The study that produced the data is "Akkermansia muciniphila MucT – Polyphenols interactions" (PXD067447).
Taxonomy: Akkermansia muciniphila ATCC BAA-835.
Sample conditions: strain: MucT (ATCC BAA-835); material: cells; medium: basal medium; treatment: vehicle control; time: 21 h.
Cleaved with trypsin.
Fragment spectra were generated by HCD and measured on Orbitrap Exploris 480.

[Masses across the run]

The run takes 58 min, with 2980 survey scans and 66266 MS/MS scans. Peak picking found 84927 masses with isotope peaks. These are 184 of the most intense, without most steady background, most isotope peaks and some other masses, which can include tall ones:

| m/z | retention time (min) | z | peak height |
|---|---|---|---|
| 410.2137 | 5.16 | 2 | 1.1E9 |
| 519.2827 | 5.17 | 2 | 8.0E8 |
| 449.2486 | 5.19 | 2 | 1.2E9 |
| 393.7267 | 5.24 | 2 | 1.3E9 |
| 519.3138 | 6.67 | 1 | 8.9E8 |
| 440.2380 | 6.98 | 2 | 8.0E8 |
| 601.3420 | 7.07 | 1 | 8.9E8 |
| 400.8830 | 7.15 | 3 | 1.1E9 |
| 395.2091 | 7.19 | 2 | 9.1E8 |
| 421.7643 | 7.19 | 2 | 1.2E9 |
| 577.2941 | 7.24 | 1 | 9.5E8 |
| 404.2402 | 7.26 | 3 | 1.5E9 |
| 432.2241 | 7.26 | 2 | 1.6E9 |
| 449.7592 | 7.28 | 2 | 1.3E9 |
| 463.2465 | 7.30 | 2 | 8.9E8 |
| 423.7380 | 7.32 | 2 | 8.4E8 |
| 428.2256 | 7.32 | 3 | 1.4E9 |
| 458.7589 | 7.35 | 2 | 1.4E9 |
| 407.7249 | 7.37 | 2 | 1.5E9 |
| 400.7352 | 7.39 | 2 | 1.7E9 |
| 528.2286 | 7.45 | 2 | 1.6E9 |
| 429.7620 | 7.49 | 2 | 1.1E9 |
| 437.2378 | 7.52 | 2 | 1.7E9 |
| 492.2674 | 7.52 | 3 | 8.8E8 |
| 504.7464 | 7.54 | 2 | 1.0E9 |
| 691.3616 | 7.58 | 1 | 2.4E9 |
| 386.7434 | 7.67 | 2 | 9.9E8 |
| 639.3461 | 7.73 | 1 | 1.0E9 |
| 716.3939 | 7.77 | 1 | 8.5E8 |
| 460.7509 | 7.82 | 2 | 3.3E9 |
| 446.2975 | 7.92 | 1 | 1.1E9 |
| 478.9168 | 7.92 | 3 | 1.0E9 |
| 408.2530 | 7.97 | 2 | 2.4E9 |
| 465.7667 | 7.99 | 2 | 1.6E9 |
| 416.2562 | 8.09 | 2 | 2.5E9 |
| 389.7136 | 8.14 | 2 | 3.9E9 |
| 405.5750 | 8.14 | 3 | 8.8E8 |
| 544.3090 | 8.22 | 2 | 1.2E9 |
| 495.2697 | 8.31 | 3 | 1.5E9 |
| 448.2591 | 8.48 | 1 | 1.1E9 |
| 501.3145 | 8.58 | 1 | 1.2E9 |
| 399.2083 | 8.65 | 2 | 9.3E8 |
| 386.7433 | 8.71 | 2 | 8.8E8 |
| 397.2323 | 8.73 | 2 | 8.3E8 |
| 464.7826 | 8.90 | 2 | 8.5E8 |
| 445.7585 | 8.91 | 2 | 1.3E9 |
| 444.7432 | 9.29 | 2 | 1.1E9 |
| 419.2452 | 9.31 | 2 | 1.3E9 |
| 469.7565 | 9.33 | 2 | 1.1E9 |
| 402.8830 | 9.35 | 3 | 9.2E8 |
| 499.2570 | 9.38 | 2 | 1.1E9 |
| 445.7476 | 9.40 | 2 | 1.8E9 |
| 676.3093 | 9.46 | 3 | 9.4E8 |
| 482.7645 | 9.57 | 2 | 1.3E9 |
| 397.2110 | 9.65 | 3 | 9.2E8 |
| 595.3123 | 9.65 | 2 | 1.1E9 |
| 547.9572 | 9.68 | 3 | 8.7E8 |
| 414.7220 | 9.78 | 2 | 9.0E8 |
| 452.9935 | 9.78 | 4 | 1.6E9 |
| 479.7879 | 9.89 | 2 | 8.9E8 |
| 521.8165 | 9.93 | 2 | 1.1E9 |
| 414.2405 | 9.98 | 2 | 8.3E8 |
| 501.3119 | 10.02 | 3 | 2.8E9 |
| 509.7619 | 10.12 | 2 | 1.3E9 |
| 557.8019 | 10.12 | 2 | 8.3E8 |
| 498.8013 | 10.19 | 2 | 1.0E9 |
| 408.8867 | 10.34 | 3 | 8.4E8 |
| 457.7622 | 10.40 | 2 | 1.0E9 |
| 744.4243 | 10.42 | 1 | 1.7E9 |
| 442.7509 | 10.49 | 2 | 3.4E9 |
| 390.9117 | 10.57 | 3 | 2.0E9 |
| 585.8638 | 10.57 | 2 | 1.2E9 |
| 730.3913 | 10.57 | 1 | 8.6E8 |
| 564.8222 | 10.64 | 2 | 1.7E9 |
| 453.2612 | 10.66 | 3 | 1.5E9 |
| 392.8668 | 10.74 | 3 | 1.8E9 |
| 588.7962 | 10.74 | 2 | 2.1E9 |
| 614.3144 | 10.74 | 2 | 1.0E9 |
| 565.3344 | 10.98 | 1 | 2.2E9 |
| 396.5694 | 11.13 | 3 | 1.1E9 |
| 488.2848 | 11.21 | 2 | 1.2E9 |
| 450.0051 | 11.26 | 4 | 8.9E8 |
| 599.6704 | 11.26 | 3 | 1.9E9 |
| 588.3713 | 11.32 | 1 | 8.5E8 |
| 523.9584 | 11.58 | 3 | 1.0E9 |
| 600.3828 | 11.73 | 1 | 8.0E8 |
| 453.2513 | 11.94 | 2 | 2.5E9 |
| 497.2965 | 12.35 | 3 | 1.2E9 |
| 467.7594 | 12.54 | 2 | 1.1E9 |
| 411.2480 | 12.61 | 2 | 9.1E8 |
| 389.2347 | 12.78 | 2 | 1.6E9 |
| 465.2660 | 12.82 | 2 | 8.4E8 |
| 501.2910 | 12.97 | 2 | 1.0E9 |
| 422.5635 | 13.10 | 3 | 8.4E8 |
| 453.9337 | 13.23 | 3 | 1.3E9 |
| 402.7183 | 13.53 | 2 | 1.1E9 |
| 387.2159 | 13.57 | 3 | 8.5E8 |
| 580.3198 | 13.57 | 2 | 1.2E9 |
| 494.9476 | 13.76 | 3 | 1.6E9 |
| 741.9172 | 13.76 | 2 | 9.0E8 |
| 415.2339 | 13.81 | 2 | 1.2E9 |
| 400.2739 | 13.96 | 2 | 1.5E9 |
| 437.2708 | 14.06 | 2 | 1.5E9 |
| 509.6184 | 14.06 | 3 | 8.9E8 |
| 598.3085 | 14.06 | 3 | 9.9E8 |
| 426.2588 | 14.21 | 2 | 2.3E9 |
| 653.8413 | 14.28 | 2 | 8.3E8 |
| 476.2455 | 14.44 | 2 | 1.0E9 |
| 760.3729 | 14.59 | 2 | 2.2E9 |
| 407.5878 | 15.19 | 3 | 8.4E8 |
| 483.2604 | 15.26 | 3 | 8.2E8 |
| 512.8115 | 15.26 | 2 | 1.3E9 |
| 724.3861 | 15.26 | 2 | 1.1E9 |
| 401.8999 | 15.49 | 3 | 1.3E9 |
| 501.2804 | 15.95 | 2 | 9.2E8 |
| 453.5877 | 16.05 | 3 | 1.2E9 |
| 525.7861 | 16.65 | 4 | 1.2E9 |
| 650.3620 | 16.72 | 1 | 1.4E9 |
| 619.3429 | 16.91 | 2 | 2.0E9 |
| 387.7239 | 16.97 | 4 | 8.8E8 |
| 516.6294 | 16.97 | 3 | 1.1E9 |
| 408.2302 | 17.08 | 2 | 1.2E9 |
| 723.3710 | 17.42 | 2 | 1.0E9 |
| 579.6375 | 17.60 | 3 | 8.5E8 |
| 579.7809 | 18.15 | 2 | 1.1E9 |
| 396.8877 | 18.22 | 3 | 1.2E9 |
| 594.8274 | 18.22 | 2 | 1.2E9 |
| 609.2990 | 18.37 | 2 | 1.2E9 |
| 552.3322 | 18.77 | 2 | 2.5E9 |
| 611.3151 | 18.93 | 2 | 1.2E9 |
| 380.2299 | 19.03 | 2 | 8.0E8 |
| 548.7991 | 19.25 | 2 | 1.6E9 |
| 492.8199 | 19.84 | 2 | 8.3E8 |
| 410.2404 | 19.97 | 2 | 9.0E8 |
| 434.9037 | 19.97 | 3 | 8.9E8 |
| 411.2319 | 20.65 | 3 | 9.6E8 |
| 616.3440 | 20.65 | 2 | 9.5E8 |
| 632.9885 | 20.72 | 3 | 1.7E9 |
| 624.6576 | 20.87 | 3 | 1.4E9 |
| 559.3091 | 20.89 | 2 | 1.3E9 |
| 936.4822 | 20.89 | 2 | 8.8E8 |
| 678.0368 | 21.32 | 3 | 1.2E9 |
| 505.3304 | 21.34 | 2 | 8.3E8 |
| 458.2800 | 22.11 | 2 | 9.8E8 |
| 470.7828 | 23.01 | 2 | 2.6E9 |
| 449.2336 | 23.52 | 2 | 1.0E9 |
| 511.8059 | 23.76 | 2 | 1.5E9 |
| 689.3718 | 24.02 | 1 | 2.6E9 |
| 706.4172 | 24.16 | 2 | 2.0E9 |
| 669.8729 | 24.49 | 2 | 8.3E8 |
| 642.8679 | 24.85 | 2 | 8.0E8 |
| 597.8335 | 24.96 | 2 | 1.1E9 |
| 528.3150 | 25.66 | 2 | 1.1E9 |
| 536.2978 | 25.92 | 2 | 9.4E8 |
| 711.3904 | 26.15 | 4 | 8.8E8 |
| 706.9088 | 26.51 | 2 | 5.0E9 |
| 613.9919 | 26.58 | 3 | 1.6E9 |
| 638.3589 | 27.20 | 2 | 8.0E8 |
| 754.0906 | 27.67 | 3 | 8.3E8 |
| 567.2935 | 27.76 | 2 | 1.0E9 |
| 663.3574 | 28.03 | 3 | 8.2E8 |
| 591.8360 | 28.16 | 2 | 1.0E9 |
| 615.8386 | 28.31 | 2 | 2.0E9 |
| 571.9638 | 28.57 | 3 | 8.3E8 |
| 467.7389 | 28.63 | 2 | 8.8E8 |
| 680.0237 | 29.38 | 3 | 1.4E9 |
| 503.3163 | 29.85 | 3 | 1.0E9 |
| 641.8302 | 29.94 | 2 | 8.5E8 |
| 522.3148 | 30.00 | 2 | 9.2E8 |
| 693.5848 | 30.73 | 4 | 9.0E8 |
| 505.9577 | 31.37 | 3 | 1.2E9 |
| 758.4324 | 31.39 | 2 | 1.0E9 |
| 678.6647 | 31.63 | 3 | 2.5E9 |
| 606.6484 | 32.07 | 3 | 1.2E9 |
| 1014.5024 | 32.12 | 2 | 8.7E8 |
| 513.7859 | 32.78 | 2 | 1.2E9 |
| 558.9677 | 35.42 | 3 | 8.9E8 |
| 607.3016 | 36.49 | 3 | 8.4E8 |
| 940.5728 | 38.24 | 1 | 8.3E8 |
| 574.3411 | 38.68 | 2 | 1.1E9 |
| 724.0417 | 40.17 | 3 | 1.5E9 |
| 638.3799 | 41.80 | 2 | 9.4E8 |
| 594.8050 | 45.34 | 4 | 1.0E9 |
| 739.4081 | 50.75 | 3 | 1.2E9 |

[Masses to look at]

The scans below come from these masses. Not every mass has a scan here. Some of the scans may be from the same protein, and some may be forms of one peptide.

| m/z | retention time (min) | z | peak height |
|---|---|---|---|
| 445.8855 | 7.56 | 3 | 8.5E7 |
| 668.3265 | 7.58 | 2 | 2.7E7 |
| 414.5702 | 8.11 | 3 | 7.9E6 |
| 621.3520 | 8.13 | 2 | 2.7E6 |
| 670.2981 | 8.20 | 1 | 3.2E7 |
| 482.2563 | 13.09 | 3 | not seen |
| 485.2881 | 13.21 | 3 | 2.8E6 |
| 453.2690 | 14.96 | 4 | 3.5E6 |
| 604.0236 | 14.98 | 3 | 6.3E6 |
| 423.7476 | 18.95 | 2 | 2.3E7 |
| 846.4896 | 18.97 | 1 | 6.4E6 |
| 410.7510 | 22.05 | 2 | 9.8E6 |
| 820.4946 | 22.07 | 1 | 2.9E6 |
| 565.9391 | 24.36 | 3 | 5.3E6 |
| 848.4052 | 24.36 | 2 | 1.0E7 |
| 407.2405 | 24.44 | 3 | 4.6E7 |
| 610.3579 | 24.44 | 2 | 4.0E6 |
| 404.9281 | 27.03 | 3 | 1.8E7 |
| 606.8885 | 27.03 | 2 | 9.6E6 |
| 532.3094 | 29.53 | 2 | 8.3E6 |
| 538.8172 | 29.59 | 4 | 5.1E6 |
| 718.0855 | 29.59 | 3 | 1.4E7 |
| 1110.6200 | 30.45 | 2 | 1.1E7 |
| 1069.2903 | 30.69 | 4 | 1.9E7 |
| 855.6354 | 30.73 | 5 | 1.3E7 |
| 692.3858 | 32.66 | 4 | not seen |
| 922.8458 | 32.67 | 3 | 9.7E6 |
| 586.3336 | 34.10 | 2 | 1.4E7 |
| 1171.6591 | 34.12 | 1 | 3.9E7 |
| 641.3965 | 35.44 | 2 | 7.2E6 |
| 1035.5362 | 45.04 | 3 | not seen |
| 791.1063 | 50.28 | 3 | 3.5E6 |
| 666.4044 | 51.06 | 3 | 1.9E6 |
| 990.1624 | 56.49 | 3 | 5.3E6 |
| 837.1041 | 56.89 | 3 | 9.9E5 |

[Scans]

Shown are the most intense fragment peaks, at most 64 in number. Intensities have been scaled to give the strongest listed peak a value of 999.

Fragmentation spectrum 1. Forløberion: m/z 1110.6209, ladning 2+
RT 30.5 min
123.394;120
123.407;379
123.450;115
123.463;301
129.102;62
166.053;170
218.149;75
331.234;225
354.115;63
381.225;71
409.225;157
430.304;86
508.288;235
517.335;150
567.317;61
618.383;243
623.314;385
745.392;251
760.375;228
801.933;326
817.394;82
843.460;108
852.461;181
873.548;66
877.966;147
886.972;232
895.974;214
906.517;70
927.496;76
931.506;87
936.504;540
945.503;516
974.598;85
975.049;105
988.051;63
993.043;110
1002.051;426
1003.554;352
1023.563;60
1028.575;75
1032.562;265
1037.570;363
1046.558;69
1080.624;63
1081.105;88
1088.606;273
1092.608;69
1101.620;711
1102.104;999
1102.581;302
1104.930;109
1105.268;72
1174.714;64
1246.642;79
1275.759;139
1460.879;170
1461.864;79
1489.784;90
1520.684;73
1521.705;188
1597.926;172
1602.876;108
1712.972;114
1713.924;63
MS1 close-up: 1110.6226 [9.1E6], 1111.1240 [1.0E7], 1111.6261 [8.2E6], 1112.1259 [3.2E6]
Marked peaks: no ion series assigned
Candidates, best first: unknown

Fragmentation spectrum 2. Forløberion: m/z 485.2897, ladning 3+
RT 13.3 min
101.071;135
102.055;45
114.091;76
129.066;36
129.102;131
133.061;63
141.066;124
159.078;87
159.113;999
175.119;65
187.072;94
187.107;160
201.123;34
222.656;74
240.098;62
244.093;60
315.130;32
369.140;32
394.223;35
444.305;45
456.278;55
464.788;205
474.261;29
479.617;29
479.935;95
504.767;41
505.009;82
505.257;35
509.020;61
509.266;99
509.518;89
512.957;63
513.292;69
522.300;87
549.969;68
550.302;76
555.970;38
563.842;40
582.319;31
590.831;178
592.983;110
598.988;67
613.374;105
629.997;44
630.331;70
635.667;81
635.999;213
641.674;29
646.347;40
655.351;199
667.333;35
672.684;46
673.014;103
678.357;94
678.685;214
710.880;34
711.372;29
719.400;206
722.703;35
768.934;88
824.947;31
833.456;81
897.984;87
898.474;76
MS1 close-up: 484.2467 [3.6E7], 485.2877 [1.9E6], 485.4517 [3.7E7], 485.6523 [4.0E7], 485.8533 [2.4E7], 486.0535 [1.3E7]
Marked peaks: y1 +R = 175.12, y10^2+ = 563.84, y11^2+ +V = 613.37, a1 = 102.06, a2 = 201.12, p-NH3^3+ = 479.62
Candidates, best first:
1) EVVVRPDGSKVIR (prob. 90%)
From: AsmA-like C-terminal domain-containing protein (Amuc_1639, B2UM15)

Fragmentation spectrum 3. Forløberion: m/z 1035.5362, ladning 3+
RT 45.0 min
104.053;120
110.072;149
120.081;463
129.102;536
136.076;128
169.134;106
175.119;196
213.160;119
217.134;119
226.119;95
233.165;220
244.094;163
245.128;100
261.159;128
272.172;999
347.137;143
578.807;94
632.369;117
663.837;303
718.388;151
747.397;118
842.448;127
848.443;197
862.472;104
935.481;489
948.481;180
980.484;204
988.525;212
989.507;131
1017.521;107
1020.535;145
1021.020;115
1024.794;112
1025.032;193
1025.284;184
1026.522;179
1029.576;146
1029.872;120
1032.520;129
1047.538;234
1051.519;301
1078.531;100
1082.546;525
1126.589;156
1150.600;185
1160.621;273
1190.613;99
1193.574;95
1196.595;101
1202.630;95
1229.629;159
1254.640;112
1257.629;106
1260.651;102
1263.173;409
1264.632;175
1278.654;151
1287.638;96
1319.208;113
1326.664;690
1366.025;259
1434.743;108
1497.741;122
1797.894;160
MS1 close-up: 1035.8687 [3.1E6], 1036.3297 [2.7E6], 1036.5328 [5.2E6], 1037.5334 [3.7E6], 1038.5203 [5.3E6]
Marked peaks: y1 +R = 175.12, y6 = 632.37, y7 +D = 747.40, y8 +T = 848.44, y9 +S = 935.48, y10 +F = 1082.55, y11 +F = 1229.63, y12 +P = 1326.66, y12^2+ = 663.84, y14 +GN = 1497.74, y18 = 1797.89, b8 = 948.48, b9 +V = 1047.54, b10 +I = 1160.62, b24^2+ = 1287.64, y20-NH3^2+ = 1021.02, y22-H2O^2+ = 1126.59, y23-H2O^2+ = 1190.61, p-NH3^3+ = 1029.87, imm(F) = 120.08, imm(Y) = 136.08
Candidates, best first:
1) SYLDNNKIVIFAAGTGNPFFSTDTTAALR (prob. 90%)
From: Uridylate kinase (pyrH, B2UKM0)

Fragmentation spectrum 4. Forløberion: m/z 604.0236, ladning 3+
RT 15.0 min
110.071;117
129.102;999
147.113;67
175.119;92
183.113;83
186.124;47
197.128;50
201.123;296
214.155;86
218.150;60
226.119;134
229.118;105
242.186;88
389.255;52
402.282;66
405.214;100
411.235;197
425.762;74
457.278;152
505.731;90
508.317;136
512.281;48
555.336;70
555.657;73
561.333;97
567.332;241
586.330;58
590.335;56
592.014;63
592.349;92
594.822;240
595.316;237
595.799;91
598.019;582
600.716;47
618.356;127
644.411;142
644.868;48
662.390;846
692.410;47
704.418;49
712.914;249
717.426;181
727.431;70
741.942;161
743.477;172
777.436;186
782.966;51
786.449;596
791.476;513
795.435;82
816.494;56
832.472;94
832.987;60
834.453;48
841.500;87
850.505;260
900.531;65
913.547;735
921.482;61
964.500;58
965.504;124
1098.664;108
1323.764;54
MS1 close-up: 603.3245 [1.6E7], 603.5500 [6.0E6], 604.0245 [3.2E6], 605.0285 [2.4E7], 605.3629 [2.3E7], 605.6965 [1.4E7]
Marked peaks: y1 +K = 147.11, y5 = 644.41, y6 +V = 743.48, y9^2+ +GSK = 508.32, y12^2+ +RPD = 692.41, y13^2+ +V = 741.94, y14^2+ +V = 791.48, b2 +EV = 229.12, b7 = 795.44, b15^2+ = 832.47, y1-H2O = 129.10, y14-NH3^2+ = 782.97, b8-H2O = 834.45, b9-H2O = 921.48, a2 = 201.12, p-H2O^3+ = 598.02
Candidates, best first:
1) EVVVRPDGSKVIRVEK (prob. 90%)
From: AsmA-like C-terminal domain-containing protein (Amuc_1639, B2UM15)

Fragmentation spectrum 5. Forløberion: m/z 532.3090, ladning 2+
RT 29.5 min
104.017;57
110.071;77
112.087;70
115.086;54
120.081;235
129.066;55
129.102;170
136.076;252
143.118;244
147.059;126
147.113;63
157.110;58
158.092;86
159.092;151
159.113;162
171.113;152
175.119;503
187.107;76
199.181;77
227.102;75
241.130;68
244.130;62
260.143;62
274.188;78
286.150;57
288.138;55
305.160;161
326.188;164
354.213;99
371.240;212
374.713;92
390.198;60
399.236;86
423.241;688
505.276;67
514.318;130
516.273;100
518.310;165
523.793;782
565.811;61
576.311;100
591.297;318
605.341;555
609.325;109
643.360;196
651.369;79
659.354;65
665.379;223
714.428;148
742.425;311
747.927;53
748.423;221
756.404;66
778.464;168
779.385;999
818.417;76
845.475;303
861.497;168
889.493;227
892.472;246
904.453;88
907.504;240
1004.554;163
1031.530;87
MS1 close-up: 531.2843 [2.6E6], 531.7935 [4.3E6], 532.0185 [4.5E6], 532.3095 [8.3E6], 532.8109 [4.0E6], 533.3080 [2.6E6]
Marked peaks: y1 +R = 175.12, y5 = 665.38, y6 +L = 778.46, y7 +E = 907.50, b2 +RE = 286.15, b3 +L = 399.24, b5 +PF = 643.36, b6 +V = 742.43, b7 +F = 889.49, y1-H2O = 157.11, y1-NH3 = 158.09, y2-NH3 = 305.16, a3 = 371.24, a6 = 714.43, a7 = 861.50, p-NH3^2+ = 523.79, imm(R-NH3) = 112.09, imm(F) = 120.08
Candidates, best first:
1) RELPFVFR (prob. 99%)
From: AsmA-like C-terminal domain-containing protein (Amuc_1639, B2UM15)

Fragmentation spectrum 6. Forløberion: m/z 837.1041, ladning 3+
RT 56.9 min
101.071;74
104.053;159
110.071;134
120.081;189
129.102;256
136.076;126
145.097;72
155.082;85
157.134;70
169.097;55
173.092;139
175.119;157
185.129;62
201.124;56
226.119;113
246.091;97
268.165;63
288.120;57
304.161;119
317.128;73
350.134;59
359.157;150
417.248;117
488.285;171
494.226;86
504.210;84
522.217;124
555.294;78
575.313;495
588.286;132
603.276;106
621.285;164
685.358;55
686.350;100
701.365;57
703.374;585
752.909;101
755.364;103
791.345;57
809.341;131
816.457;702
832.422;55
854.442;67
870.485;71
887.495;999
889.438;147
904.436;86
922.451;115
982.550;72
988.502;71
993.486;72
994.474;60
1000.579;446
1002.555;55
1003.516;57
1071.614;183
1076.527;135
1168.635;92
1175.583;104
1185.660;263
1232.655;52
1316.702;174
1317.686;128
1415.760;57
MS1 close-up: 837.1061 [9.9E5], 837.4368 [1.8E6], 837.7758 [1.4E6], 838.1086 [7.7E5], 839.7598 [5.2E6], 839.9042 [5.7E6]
Marked peaks: y1 +R = 175.12, y2 +E = 304.16, y3 +L = 417.25, y4 +A = 488.29, y5 +S = 575.31, y6 +Q = 703.37, y7 +L = 816.46, y8 +A = 887.50, y9 +L = 1000.58, y10 +A = 1071.61, y11 +N = 1185.66, y12 +M = 1316.70, y13 +V = 1415.76, b2 +AT = 173.09, b4 +AD = 359.16, b5 +Y = 522.22, b6 +V = 621.29, b8 +GM = 809.34, y6-H2O = 685.36, y6-NH3 = 686.35, y11-NH3 = 1168.64, b2-H2O = 155.08, b3-H2O = 226.12, b5-H2O = 504.21, b6-H2O = 603.28, b8-H2O = 791.35, b9-H2O = 904.44, b12-H2O = 1175.58, a2 = 145.10, a5 = 494.23, LA-CO internal = 157.13, LA internal = 185.13, TV internal = 201.12, MN internal = 246.09, TAD internal = 288.12, MNA internal = 317.13, ADY internal = 350.13, imm(Q) = 101.07, imm(M) = 104.05, imm(Y) = 136.08
Candidates, best first:
1) ATADYVGMLATVMNALALQSALER (prob. 90%)
From: Uridylate kinase (pyrH, B2UKM0)

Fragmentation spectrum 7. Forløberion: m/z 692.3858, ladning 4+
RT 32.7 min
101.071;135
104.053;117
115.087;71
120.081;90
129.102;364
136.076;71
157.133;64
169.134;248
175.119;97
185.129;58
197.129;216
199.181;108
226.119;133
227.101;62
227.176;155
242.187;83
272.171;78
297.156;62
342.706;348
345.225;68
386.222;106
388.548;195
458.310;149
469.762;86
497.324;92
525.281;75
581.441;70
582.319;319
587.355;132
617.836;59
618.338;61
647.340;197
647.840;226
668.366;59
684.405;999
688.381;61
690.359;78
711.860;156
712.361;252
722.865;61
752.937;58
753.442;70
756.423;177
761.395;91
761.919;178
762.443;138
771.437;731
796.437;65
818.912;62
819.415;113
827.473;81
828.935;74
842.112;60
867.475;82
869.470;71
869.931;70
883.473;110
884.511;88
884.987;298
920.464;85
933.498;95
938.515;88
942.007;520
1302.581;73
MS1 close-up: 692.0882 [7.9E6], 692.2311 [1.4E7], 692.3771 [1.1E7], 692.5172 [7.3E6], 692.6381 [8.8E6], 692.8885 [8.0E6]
Marked peaks: y1 +R = 175.12, y3 +VA = 345.23, y4 +I = 458.31, y5 +E = 587.36, y6 +P = 684.41, y6^2+ = 342.71, y7 +S = 771.44, y7^2+ = 386.22, b2 +IL = 227.18, b5 +LKL = 581.44, b16^2+ = 827.47, b17^2+ +D = 884.99, b18^2+ +N = 942.01, b15-NH3^2+ = 753.44, b18-NH3^2+ = 933.50, a2 = 199.18, AL-CO internal = 157.13, AL internal = 185.13, PE internal = 227.10, LK internal = 242.19, imm(M) = 104.05
Candidates, best first:
1) ILLKLSGEALRSPGSMDNISPEIVAR (prob. 90%)
From: Uridylate kinase (pyrH, B2UKM0)

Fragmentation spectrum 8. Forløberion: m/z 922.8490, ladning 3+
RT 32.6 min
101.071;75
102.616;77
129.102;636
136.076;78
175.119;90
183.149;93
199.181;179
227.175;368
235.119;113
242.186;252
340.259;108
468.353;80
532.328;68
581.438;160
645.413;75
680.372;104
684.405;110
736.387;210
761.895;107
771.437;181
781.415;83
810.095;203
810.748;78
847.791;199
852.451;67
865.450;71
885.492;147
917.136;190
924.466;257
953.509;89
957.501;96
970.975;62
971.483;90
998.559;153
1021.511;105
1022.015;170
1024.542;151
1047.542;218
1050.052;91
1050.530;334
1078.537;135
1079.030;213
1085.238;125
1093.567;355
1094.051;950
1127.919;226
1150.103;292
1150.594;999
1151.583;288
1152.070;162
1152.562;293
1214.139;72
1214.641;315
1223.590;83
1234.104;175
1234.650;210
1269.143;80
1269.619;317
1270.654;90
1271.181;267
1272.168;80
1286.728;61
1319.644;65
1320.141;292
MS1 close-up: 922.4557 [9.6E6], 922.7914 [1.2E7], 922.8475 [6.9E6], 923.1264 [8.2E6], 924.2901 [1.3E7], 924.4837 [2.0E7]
Same neutral mass as scan 7, in a different charge state and at about the same time. Shared peaks include scan 7's b2, b5, y1, y6 and y7.
Marked peaks: y1 +R = 175.12, y6 = 684.41, y7 +S = 771.44, y9 +NI = 998.56, y19^2+ = 1021.51, y22^2+ +LSG = 1150.10, y23^2+ +K = 1214.14, b2 +IL = 227.18, b3 +L = 340.26, b4 +K = 468.35, b5 +L = 581.44, a2 = 199.18, y19^2+ iso1 = 1022.02
Candidates, best first:
1) ILLKLSGEALRSPGSMDNISPEIVAR (prob. 90%)
From: Uridylate kinase (pyrH, B2UKM0)

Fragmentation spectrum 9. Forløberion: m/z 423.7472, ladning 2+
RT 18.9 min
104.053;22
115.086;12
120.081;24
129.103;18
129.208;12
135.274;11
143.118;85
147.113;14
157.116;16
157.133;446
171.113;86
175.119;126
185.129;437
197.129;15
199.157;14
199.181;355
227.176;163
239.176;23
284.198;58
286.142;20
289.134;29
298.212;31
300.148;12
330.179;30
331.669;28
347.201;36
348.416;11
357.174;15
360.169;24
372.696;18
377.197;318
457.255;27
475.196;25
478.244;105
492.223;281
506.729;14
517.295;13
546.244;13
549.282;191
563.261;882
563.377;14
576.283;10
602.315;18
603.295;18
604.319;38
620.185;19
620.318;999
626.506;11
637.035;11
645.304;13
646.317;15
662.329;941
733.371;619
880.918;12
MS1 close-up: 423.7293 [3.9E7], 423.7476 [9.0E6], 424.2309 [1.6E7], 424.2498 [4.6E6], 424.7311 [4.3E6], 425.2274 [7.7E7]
Marked peaks: y1 +R = 175.12, y3 +TA = 347.20, y4 +M = 478.24, y5 +A = 549.28, y6 +A = 620.32, b2 +LL = 227.18, b3 +A = 298.21, y3-NH3 = 330.18, y6-NH3 = 603.30, a2 = 199.18, imm(M) = 104.05
Candidates, best first:
1) LLAAMTAR (prob. 99%)
From: AsmA-like C-terminal domain-containing protein (Amuc_1639, B2UM15)

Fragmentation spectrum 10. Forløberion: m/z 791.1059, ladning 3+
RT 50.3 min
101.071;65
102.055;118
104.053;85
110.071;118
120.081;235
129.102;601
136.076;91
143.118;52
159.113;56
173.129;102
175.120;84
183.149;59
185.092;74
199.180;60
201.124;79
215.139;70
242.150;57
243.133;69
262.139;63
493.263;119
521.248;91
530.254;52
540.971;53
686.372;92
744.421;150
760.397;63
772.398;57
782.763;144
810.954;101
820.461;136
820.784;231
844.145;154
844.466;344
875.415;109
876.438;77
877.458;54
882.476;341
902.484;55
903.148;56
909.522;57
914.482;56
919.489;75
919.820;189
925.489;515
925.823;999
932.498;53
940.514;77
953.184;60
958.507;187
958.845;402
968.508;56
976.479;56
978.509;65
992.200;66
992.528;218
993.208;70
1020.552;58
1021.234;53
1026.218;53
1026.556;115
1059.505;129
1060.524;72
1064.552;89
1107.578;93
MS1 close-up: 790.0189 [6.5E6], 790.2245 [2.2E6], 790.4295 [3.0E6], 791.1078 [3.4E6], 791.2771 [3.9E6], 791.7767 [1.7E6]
Marked peaks: no ion series assigned
Candidates, best first: unassigned

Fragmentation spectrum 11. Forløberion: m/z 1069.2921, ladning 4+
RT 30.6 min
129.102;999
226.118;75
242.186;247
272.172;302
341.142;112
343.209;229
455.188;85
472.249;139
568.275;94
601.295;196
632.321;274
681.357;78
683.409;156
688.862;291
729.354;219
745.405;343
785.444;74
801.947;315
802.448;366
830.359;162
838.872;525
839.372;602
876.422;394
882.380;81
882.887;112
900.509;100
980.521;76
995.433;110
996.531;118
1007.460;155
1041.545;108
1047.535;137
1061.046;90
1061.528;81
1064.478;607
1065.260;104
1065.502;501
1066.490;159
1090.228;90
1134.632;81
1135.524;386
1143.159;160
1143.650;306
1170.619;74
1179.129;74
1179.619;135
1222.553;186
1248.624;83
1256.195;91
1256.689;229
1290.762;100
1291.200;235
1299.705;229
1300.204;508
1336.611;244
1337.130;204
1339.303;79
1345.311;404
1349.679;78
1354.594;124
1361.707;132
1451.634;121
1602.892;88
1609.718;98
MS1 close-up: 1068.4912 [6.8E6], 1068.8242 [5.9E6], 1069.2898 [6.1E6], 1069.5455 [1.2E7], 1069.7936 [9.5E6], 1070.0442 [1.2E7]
Marked peaks: y2 +PR = 272.17, y3 +A = 343.21, y4 +E = 472.25, y5 +E = 601.30, y6 +Q = 729.35, y7 +F = 876.42, y8 +M = 1007.46, y9 +G = 1064.48, y10 +A = 1135.52, y11 +S = 1222.55, y13 +DN = 1451.63, y15^2+ +PQ = 838.87, y16^2+ +S = 882.38, y18^2+ +PE = 995.43, b2 +KL = 242.19, b7 = 683.41, b12^2+ = 632.32, b13^2+ +I = 688.86, b14^2+ +I = 745.41, b15 +L = 1602.89, b15^2+ = 801.95, b24^2+ = 1256.20, b25^2+ +S = 1299.71, y15-NH3^2+ = 830.36, b22-NH3^2+ = 1134.63, b25-NH3^2+ = 1291.20, PQ internal = 226.12, PQDN internal = 455.19, b15^2+ iso1 = 802.45, y15^2+ iso1 = 839.37, y16^2+ iso1 = 882.89, b24^2+ iso1 = 1256.69, b25^2+ iso1 = 1300.20
Candidates, best first:
1) KLPSGVTQEGHEIILPVKISGTPESPQDNSAGMFQEEAPR (prob. 99%)
From: AsmA-like C-terminal domain-containing protein (Amuc_1639, B2UM15)

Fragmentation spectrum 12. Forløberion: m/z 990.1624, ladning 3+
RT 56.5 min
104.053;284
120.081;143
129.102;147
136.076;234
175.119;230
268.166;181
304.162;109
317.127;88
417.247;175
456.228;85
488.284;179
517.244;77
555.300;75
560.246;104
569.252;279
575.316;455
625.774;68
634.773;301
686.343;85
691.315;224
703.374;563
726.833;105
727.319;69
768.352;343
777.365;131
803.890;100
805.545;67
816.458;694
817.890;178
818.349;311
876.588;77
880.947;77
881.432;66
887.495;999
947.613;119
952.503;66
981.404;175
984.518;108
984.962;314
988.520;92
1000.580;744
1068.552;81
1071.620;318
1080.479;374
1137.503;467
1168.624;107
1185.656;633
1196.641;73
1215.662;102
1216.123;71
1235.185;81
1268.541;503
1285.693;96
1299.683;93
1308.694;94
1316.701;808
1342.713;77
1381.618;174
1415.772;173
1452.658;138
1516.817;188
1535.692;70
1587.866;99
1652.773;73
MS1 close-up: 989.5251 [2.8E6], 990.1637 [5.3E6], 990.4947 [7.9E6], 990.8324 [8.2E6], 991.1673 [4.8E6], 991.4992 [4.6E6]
Against scan 6, this peptide measures about 459.17 Da heavier. The peaks in common include that scan's y6, y7, y8, y9, y10, y11, y12 and y13. Shifted by that mass: scan 6's b4 to 818.35 (b8 here), b5 to 981.40 (b9 here), b6 to 1080.48 (b10 here), b8 to 1268.54 (b12 here).
Marked peaks: y1 +R = 175.12, y2 +E = 304.16, y3 +L = 417.25, y4 +A = 488.28, y5 +S = 575.32, y6 +Q = 703.37, y7 +L = 816.46, y8 +A = 887.50, y9 +L = 1000.58, y10 +A = 1071.62, y11 +N = 1185.66, y12 +M = 1316.70, y13 +V = 1415.77, y14 +T = 1516.82, y15 +A = 1587.87, b8 = 818.35, b9 +Y = 981.40, b10 +V = 1080.48, b11 +G = 1137.50, b11^2+ = 569.25, b12 +M = 1268.54, b12^2+ = 634.77, b13 +L = 1381.62, b13^2+ = 691.32, b14 +A = 1452.66, b14^2+ = 726.83, b15^2+ +T = 777.37, b16 +V = 1652.77, b19^2+ +MNA = 984.96, y6-NH3 = 686.34, y11-NH3 = 1168.62, y12-NH3 = 1299.68, b11-H2O^2+ = 560.25, b12-H2O^2+ = 625.77, b15-H2O = 1535.69, b15-H2O^2+ = 768.35, b16-H2O^2+ = 817.89, MNA internal = 317.13, imm(M) = 104.05, imm(Y) = 136.08
Candidates, best first:
1) GMDRATADYVGMLATVMNALALQSALER (prob. 99%)
From: Uridylate kinase (pyrH, B2UKM0)

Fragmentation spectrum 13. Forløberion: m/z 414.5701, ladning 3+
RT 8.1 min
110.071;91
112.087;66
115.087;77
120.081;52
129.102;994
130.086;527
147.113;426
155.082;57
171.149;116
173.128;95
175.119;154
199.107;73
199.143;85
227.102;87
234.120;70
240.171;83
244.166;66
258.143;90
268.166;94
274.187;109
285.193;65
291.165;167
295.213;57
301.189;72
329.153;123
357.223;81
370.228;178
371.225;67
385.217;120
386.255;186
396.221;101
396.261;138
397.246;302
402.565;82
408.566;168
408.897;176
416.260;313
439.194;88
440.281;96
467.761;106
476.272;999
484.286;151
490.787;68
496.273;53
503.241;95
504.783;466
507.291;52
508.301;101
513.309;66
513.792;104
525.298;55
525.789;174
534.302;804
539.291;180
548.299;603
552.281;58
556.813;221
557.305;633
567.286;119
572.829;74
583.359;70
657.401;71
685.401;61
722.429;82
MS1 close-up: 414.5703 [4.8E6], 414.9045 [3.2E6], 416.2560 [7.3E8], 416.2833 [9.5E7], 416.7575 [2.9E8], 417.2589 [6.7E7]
Marked peaks: y1 +K = 147.11, y3 +GS = 291.17, y5 +PD = 503.24, b3 +REV = 385.22, b4 +V = 484.29, b5 +V = 583.36, b6^2+ +R = 370.23, b8^2+ +PD = 476.27, b9^2+ +G = 504.78, b10^2+ +S = 548.30, y1-H2O = 129.10, y1-NH3 = 130.09, y10-H2O^2+ = 534.30, b6-NH3 = 722.43, b8-NH3^2+ = 467.76, b9-NH3^2+ = 496.27, b10-H2O^2+ = 539.29, a3 = 357.22, p-H2O^3+ = 408.57, p-NH3^3+ = 408.90, VV-CO internal = 171.15, VV internal = 199.14, imm(R-NH3) = 112.09
Candidates, best first:
1) REVVVRPDGSK (prob. 99%)
From: AsmA-like C-terminal domain-containing protein (Amuc_1639, B2UM15)

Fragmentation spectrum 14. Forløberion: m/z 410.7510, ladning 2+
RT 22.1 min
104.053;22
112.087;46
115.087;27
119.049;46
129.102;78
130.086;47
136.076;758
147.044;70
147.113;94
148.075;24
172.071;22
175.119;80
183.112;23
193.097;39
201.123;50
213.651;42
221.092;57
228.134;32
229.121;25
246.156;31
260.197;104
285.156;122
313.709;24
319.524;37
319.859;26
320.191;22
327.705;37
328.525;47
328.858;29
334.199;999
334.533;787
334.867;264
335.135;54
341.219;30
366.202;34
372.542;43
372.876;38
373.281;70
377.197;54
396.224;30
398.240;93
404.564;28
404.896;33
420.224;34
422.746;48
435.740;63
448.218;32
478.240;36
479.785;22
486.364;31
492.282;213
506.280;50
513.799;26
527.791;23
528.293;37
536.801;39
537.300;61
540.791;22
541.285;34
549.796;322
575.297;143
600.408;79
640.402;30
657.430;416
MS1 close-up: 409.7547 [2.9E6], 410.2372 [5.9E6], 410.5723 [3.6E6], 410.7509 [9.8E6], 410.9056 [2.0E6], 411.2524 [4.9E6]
Marked peaks: y1 +K = 147.11, y2 +L = 260.20, y3 +I = 373.28, y4 +I = 486.36, y5 +N = 600.41, y6 +G = 657.43, b2 +YG = 221.09, b3 +N = 335.14, b4 +I = 448.22, y1-H2O = 129.10, y1-NH3 = 130.09, y6-NH3 = 640.40, a2 = 193.10, a4 = 420.22, GNI internal = 285.16, NII internal = 341.22, GNII internal = 398.24, imm(Y) = 136.08
Candidates, best first:
1) YGNIILK (prob. 99%)
From: RbsD or FucU transport (Amuc_2101, B2UPN2)

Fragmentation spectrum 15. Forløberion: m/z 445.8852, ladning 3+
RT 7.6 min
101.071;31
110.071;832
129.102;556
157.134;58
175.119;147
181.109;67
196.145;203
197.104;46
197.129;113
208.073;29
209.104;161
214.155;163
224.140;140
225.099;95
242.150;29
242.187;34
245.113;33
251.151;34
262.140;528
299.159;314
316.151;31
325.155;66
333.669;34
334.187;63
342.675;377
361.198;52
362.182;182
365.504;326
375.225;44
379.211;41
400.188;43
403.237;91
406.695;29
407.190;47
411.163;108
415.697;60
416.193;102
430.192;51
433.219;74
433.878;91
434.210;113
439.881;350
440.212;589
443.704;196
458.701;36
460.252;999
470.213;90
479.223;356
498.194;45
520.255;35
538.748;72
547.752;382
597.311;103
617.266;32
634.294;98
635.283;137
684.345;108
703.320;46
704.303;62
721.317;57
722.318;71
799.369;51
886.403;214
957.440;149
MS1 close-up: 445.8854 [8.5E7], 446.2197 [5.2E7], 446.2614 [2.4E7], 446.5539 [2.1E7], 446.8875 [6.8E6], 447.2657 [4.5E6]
Marked peaks: y1 +R = 175.12, y4 +GVE = 460.25, y5 +H = 597.31, y5^2+ = 299.16, y6 +S = 684.35, y6^2+ = 342.68, y7 +D = 799.37, y7^2+ = 400.19, y8 +S = 886.40, y8^2+ = 443.70, y9 +A = 957.44, y9^2+ = 479.22, y10^2+ +H = 547.75, y10^3+ = 365.50, b2 +QL = 242.15, b3 +H = 379.21, y6-H2O^2+ = 333.67, y9-H2O^2+ = 470.21, y10-H2O^2+ = 538.75, b2-H2O = 224.14, b3-H2O = 361.20, b3-NH3 = 362.18, b4-NH3 = 433.22, b5-NH3 = 520.26, b6-H2O = 634.29, b6-NH3 = 635.28, b8-NH3^2+ = 430.19, b9-NH3^2+ = 458.70, a1 = 101.07, a2 = 214.16, p-H2O^3+ = 439.88, p-NH3^3+ = 440.21, HA-CO internal = 181.11, SH-CO internal = 197.10, HA internal = 209.10, SH internal = 225.10, LH internal = 251.15, HASD internal = 411.16, imm(H) = 110.07
Candidates, best first:
1) QLHASDSHGVER (prob. 99%)
From: AsmA-like C-terminal domain-containing protein (Amuc_1639, B2UM15)

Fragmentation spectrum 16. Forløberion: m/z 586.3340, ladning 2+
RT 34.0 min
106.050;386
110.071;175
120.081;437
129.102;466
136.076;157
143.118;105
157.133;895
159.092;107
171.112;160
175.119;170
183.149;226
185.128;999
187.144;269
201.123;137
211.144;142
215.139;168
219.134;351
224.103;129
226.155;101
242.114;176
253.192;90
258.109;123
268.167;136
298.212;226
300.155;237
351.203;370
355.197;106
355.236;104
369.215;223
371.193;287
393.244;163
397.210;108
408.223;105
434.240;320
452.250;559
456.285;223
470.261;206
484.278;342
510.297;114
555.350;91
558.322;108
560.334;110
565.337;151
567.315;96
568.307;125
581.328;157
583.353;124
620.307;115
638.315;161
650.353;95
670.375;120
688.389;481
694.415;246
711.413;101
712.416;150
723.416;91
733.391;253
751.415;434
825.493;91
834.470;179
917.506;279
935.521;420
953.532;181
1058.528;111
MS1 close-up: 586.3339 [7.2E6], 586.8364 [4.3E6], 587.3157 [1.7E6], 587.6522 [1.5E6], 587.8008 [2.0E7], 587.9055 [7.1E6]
Marked peaks: y1 +S = 106.05, y2 +I = 219.13, y7 = 688.39, b2 +AL = 185.13, b3 +L = 298.21, b4 +G = 355.24, b5 +E = 484.28, b6 +P = 581.33, b7 +I = 694.42, b10 +GTT = 953.53, y2-H2O = 201.12, y7-H2O = 670.38, b9-H2O = 834.47, b10-H2O = 935.52, a2 = 157.13, a5 = 456.29, PIG internal = 268.17, LGE internal = 300.16, PIGT internal = 369.22, LGEP internal = 397.21, PIGTT internal = 470.26
Candidates, best first:
1) ALLGEPIGTTIS (prob. 99%)
From: Uridylate kinase (pyrH, B2UKM0)

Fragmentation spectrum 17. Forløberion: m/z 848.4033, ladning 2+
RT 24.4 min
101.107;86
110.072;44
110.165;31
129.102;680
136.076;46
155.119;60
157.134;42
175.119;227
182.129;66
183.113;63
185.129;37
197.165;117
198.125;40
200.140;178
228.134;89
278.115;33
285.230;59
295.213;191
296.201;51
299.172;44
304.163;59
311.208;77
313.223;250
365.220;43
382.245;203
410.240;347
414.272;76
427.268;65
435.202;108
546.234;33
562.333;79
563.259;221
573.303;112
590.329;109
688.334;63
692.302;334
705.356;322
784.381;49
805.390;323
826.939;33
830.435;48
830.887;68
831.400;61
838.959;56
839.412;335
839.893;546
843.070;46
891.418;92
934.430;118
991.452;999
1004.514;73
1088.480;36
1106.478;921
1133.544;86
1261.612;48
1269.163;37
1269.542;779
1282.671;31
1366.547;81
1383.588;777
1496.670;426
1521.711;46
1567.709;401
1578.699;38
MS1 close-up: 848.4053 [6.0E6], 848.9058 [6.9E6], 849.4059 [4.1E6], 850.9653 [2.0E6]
Marked peaks: y1 +R = 175.12, y2 +E = 304.16, y3 +M = 435.20, y4 +Q = 563.26, y5 +E = 692.30, y6 +I = 805.39, y7 +E = 934.43, y8 +G = 991.45, y9 +D = 1106.48, y10 +Y = 1269.54, y11 +N = 1383.59, y12 +L = 1496.67, y13 +A = 1567.71, b2 +KA = 200.14, b3 +L = 313.22, b4 +N = 427.27, b5 +Y = 590.33, b6 +D = 705.36, b8 +GE = 891.42, b9 +I = 1004.51, b10 +E = 1133.54, b11 +Q = 1261.61, y4-NH3 = 546.23, y11-NH3 = 1366.55, b2-H2O = 182.13, b2-NH3 = 183.11, b3-H2O = 295.21, b3-NH3 = 296.20, b4-NH3 = 410.24, b5-NH3 = 573.30, b6-NH3 = 688.33, a1 = 101.11, a3 = 285.23, a5 = 562.33, p-NH3^2+ = 839.89, AL-CO internal = 157.13, AL internal = 185.13, LN internal = 228.13, NY internal = 278.12, ALN internal = 299.17, imm(Y) = 136.08
Candidates, best first:
1) KALNYDGEIEQMER (prob. 99%)
From: RbsD or FucU transport (Amuc_2101, B2UPN2)

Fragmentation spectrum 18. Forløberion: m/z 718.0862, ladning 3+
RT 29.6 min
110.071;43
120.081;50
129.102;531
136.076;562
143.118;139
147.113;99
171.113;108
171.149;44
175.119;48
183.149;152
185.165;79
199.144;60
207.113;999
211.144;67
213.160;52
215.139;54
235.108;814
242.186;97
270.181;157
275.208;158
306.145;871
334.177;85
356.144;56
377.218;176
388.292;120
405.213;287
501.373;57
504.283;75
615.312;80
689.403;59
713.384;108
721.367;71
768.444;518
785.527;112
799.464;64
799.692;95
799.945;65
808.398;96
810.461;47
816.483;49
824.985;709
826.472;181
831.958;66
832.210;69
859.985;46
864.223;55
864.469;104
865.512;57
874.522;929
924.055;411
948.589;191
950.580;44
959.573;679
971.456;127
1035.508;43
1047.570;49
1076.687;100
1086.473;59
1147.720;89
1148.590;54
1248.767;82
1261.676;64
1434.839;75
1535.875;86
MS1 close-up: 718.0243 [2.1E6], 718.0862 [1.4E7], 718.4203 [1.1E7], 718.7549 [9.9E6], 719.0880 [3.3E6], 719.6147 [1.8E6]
Marked peaks: y1 +K = 147.11, y2 +K = 275.21, y3 +L = 388.29, y4 +I = 501.37, y7 +GNI = 785.53, y8 +Y = 948.59, y9 +K = 1076.69, y10 +A = 1147.72, y11 +T = 1248.77, y12^2+ +E = 689.40, y13 +G = 1434.84, y14 +T = 1535.88, y14^2+ = 768.44, y15^2+ +I = 824.99, y16^2+ +V = 874.52, y17^2+ +V = 924.06, y18^2+ +A = 959.57, b2 +AY = 235.11, b3 +A = 306.15, b4 +V = 405.21, b5 +V = 504.28, y1-H2O = 129.10, y16-H2O^2+ = 865.51, a2 = 207.11, a4 = 377.22, AV-CO internal = 143.12, AV internal = 171.11, VV-CO internal = 171.15, VI-CO internal = 185.17, VV internal = 199.14, VI internal = 213.16, IT internal = 215.14, LK internal = 242.19, AVV internal = 270.18, YAV internal = 334.18, imm(Y) = 136.08
Candidates, best first:
1) AYAVVITGETAKYGNIILKK (prob. 99%)
From: RbsD or FucU transport (Amuc_2101, B2UPN2)

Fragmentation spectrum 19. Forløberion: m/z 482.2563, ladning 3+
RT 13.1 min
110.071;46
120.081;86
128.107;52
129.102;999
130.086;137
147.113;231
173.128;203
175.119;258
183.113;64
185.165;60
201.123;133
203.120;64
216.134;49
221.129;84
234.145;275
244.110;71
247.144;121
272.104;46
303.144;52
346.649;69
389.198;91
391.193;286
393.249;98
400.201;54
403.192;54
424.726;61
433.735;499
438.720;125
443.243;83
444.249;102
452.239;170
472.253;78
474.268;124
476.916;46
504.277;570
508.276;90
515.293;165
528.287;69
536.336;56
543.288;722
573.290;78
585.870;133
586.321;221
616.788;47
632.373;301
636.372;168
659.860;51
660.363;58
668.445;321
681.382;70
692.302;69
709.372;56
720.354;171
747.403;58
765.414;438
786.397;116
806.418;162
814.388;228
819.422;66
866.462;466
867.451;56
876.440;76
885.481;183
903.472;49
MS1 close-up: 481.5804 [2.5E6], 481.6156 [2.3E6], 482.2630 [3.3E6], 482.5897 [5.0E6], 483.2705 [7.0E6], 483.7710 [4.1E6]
Marked peaks: no ion series assigned
Candidates, best first: unidentified

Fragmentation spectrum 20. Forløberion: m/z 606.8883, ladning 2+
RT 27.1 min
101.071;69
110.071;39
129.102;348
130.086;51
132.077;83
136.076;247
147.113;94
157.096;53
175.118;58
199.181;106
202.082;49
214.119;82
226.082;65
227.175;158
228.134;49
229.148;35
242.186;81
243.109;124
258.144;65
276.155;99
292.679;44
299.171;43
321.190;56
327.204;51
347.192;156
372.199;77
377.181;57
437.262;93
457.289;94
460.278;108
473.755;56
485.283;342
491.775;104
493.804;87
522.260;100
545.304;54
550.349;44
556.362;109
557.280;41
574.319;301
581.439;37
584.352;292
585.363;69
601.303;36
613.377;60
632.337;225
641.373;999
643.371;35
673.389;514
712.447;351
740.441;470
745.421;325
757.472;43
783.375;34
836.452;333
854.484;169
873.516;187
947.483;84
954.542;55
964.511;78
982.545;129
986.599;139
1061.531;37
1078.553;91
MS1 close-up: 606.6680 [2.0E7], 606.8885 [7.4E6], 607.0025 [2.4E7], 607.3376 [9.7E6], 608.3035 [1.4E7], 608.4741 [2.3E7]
Relative to scan 7, the neutral mass is about 1553.75 Da lighter. Recurring here: scan 7's b2, b5 and y1.
Marked peaks: y1 +R = 175.12, y5 = 545.30, y6 +S = 632.34, y7 +L = 745.42, y8 +K = 873.52, y8^2+ = 437.26, y9 +L = 986.60, y9^2+ = 493.80, y10^2+ +L = 550.35, b2 +IL = 227.18, b5 +LKL = 581.44, a2 = 199.18, LSG internal = 258.14
Candidates, best first:
1) ILLKLSGEALR (prob. 99%)
From: Uridylate kinase (pyrH, B2UKM0)
Likely also present: RQSIVGVNQYVNLAEK, charge 3, m/z 606.67; its peaks: y1 = 147.11, y2 = 276.16, y3 = 347.19, b3 = 372.20, y4 = 460.28, b4 = 485.28, y5 = 574.32, b5 = 584.35, b6 = 641.37, y6 = 673.39, b7 = 740.44, y7 = 836.45, b8 = 854.48, y8 = 964.51, b9 = 982.55, y9 = 1078.55

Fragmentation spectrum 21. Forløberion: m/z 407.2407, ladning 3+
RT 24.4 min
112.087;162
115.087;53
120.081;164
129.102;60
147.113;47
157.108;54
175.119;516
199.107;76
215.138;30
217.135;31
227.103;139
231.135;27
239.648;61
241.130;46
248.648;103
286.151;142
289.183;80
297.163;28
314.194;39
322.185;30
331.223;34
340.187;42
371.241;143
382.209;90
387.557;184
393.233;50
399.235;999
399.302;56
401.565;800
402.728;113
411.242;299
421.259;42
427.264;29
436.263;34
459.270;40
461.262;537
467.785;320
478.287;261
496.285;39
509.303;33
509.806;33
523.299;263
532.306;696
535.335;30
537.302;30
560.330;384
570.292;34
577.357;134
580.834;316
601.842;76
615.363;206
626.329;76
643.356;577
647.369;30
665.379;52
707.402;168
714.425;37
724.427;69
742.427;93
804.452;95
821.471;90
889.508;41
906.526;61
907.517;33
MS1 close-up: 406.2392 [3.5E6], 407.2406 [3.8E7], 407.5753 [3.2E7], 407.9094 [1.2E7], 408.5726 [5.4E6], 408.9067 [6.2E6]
Against scan 5, this peptide measures about 156.10 Da heavier. Recurring here: scan 5's b2, b3, b5, b6 and y1. Moved by the same mass: scan 5's y5 to 821.47 (y6 here).
Marked peaks: y1 +R = 175.12, y2 +R = 331.22, y3 +F = 478.29, y3^2+ = 239.65, y4 +V = 577.36, y4^2+ = 289.18, y5 +F = 724.43, y6 +P = 821.47, y6^2+ = 411.24, y7^2+ +L = 467.79, y8^2+ +E = 532.31, b2 +RE = 286.15, b3 +L = 399.24, b4 +P = 496.29, b4^2+ = 248.65, b5 +F = 643.36, b5^2+ = 322.19, b6 +V = 742.43, b8^2+ +FR = 523.30, y1-H2O = 157.11, y2-NH3 = 314.19, y3-NH3 = 461.26, y3-NH3^2+ = 231.14, y4-NH3 = 560.33, y5-NH3 = 707.40, y6-NH3 = 804.45, y6-NH3^2+ = 402.73, y7-NH3^2+ = 459.27, b3-NH3 = 382.21, b5-NH3 = 626.33, a3 = 371.24, a5 = 615.36, a6 = 714.43, p-NH3^3+ = 401.57, ELP internal = 340.19, PFVFR internal = 647.37, imm(R-NH3) = 112.09, imm(F) = 120.08
Candidates, best first:
1) RELPFVFRR (prob. 99%)
From: AsmA-like C-terminal domain-containing protein (Amuc_1639, B2UM15)

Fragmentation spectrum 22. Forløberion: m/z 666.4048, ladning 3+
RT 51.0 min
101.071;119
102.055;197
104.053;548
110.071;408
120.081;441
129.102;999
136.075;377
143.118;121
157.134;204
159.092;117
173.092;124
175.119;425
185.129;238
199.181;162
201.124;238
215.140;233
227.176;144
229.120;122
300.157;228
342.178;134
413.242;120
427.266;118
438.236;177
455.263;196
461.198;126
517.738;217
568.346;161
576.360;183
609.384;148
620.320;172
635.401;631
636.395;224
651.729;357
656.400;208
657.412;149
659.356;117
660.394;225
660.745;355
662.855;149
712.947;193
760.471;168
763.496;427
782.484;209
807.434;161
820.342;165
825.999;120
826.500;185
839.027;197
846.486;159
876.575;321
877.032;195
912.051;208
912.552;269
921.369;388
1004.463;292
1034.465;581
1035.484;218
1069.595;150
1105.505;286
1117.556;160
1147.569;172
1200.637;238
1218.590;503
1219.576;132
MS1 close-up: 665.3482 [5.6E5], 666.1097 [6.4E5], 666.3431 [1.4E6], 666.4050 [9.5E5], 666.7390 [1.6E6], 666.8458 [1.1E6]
Marked peaks: y1 +R = 175.12, y6 = 620.32, y8 +LL = 846.49, y12^2+ = 656.40, y13^2+ +L = 712.95, b2 +AT = 173.09, b10^2+ = 576.36, b14^2+ = 760.47, b15^2+ +M = 826.00, b17^2+ +TA = 912.05, y14-NH3^2+ = 782.48, y15-NH3^2+ = 839.03, p-H2O^3+ = 660.39, imm(M) = 104.05, b15^2+ iso1 = 826.50, b17^2+ iso1 = 912.55
Candidates, best first:
1) ATMIRLPVLRLLAAMTAR (prob. 45%)
2) ATMLRLPVLRLLAAMTAR (prob. 45%)
The I/L forms fit the peaks equally well.
From: AsmA-like C-terminal domain-containing protein (Amuc_1639, B2UM15)

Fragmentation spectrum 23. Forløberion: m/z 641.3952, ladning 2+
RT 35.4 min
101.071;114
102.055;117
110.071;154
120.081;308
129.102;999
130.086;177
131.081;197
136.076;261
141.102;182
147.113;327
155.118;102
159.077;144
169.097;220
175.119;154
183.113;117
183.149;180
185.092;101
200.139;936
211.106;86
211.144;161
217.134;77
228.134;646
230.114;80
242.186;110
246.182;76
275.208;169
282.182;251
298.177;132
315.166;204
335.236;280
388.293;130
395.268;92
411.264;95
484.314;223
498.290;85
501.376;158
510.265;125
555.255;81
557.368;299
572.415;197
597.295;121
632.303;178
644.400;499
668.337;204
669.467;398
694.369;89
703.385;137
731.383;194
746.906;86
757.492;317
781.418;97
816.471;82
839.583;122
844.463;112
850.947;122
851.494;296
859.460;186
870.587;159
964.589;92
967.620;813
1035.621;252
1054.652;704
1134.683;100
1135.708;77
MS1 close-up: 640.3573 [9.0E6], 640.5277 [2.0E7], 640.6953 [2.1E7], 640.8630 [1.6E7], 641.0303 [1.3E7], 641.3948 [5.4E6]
Marked peaks: y1 +K = 147.11, y5 = 557.37, y6 +S = 644.40, y7 +I = 757.49, y9 +PL = 967.62, y9^2+ = 484.31, y10 +S = 1054.65, b2 +NI = 228.13, b3 +S = 315.17, y1-H2O = 129.10, y1-NH3 = 130.09, y2-H2O = 242.19, b2-NH3 = 211.11, a2 = 200.14, ISP internal = 298.18, ISPL internal = 411.26
Candidates, best first:
1) NISPLISPSLLK (prob. 99%)
From: RbsD or FucU transport (Amuc_2101, B2UPN2)

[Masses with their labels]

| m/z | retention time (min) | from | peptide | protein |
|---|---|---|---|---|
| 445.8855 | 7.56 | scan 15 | QLHASDSHGVER | AsmA-like C-terminal domain-containing protein (B2UM15) |
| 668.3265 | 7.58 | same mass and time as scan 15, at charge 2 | QLHASDSHGVER | AsmA-like C-terminal domain-containing protein (B2UM15) |
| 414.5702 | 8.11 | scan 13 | REVVVRPDGSK | AsmA-like C-terminal domain-containing protein (B2UM15) |
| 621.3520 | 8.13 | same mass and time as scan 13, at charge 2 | REVVVRPDGSK | AsmA-like C-terminal domain-containing protein (B2UM15) |
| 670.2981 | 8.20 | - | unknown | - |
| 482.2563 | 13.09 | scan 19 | unknown | - |
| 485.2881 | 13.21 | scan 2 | EVVVRPDGSKVIR | AsmA-like C-terminal domain-containing protein (B2UM15) |
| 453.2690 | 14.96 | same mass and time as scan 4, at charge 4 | EVVVRPDGSKVIRVEK | AsmA-like C-terminal domain-containing protein (B2UM15) |
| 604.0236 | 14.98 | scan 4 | EVVVRPDGSKVIRVEK | AsmA-like C-terminal domain-containing protein (B2UM15) |
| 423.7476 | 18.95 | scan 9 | LLAAMTAR | AsmA-like C-terminal domain-containing protein (B2UM15) |
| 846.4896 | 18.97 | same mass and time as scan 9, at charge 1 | LLAAMTAR | AsmA-like C-terminal domain-containing protein (B2UM15) |
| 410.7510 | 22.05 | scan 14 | YGNIILK | RbsD or FucU transport (B2UPN2) |
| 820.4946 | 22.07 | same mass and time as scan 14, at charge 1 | YGNIILK | RbsD or FucU transport (B2UPN2) |
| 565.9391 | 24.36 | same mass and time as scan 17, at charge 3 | KALNYDGEIEQMER | RbsD or FucU transport (B2UPN2) |
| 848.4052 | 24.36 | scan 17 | KALNYDGEIEQMER | RbsD or FucU transport (B2UPN2) |
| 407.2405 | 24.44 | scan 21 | RELPFVFRR | AsmA-like C-terminal domain-containing protein (B2UM15) |
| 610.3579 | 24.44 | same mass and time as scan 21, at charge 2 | RELPFVFRR | AsmA-like C-terminal domain-containing protein (B2UM15) |
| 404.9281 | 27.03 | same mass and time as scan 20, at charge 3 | ILLKLSGEALR | pyrH |
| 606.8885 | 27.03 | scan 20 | ILLKLSGEALR | pyrH |
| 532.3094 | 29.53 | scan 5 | RELPFVFR | AsmA-like C-terminal domain-containing protein (B2UM15) |
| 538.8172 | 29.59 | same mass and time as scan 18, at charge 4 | AYAVVITGETAKYGNIILKK | RbsD or FucU transport (B2UPN2) |
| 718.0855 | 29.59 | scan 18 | AYAVVITGETAKYGNIILKK | RbsD or FucU transport (B2UPN2) |
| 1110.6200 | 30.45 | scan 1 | unknown | - |
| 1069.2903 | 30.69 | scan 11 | KLPSGVTQEGHEIILPVKISGTPESPQDNSAGMFQEEAPR | AsmA-like C-terminal domain-containing protein (B2UM15) |
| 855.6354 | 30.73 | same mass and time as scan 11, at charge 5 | KLPSGVTQEGHEIILPVKISGTPESPQDNSAGMFQEEAPR | AsmA-like C-terminal domain-containing protein (B2UM15) |
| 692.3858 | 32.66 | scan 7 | ILLKLSGEALRSPGSMDNISPEIVAR | pyrH |
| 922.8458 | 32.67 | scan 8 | ILLKLSGEALRSPGSMDNISPEIVAR | pyrH |
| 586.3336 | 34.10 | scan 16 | ALLGEPIGTTIS | pyrH |
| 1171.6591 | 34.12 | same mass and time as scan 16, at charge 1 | ALLGEPIGTTIS | pyrH |
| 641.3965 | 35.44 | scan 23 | NISPLISPSLLK | RbsD or FucU transport (B2UPN2) |
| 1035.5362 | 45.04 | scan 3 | SYLDNNKIVIFAAGTGNPFFSTDTTAALR | pyrH |
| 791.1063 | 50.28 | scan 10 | unknown | - |
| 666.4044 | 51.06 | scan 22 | ATMIRLPVLRLLAAMTAR (I or L uncertain) | AsmA-like C-terminal domain-containing protein (B2UM15) |
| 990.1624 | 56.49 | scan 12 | GMDRATADYVGMLATVMNALALQSALER | pyrH |
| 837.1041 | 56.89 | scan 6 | ATADYVGMLATVMNALALQSALER | pyrH |

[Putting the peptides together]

- Scans 2, 4, 5, 9, 11, 13, 15, 21 and 22: 9 peptides of AsmA-like C-terminal domain-containing protein (Amuc_1639, B2UM15). These scans cover residues 3-14, 16-32, 178-186, 366-383 and 455-494 of its 527 residues.
- Scans 3, 6, 7, 8, 12, 16 and 20: 6 peptides of Uridylate kinase (pyrH, B2UKM0). These scans cover residues 12-37, 71-98, 125-153 and 230-241 of its 241 residues.
- Scans 14, 17, 18 and 23: 4 peptides of RbsD or FucU transport (Amuc_2101, B2UPN2). These scans cover residues 4-15, 91-104 and 114-133 of its 139 residues.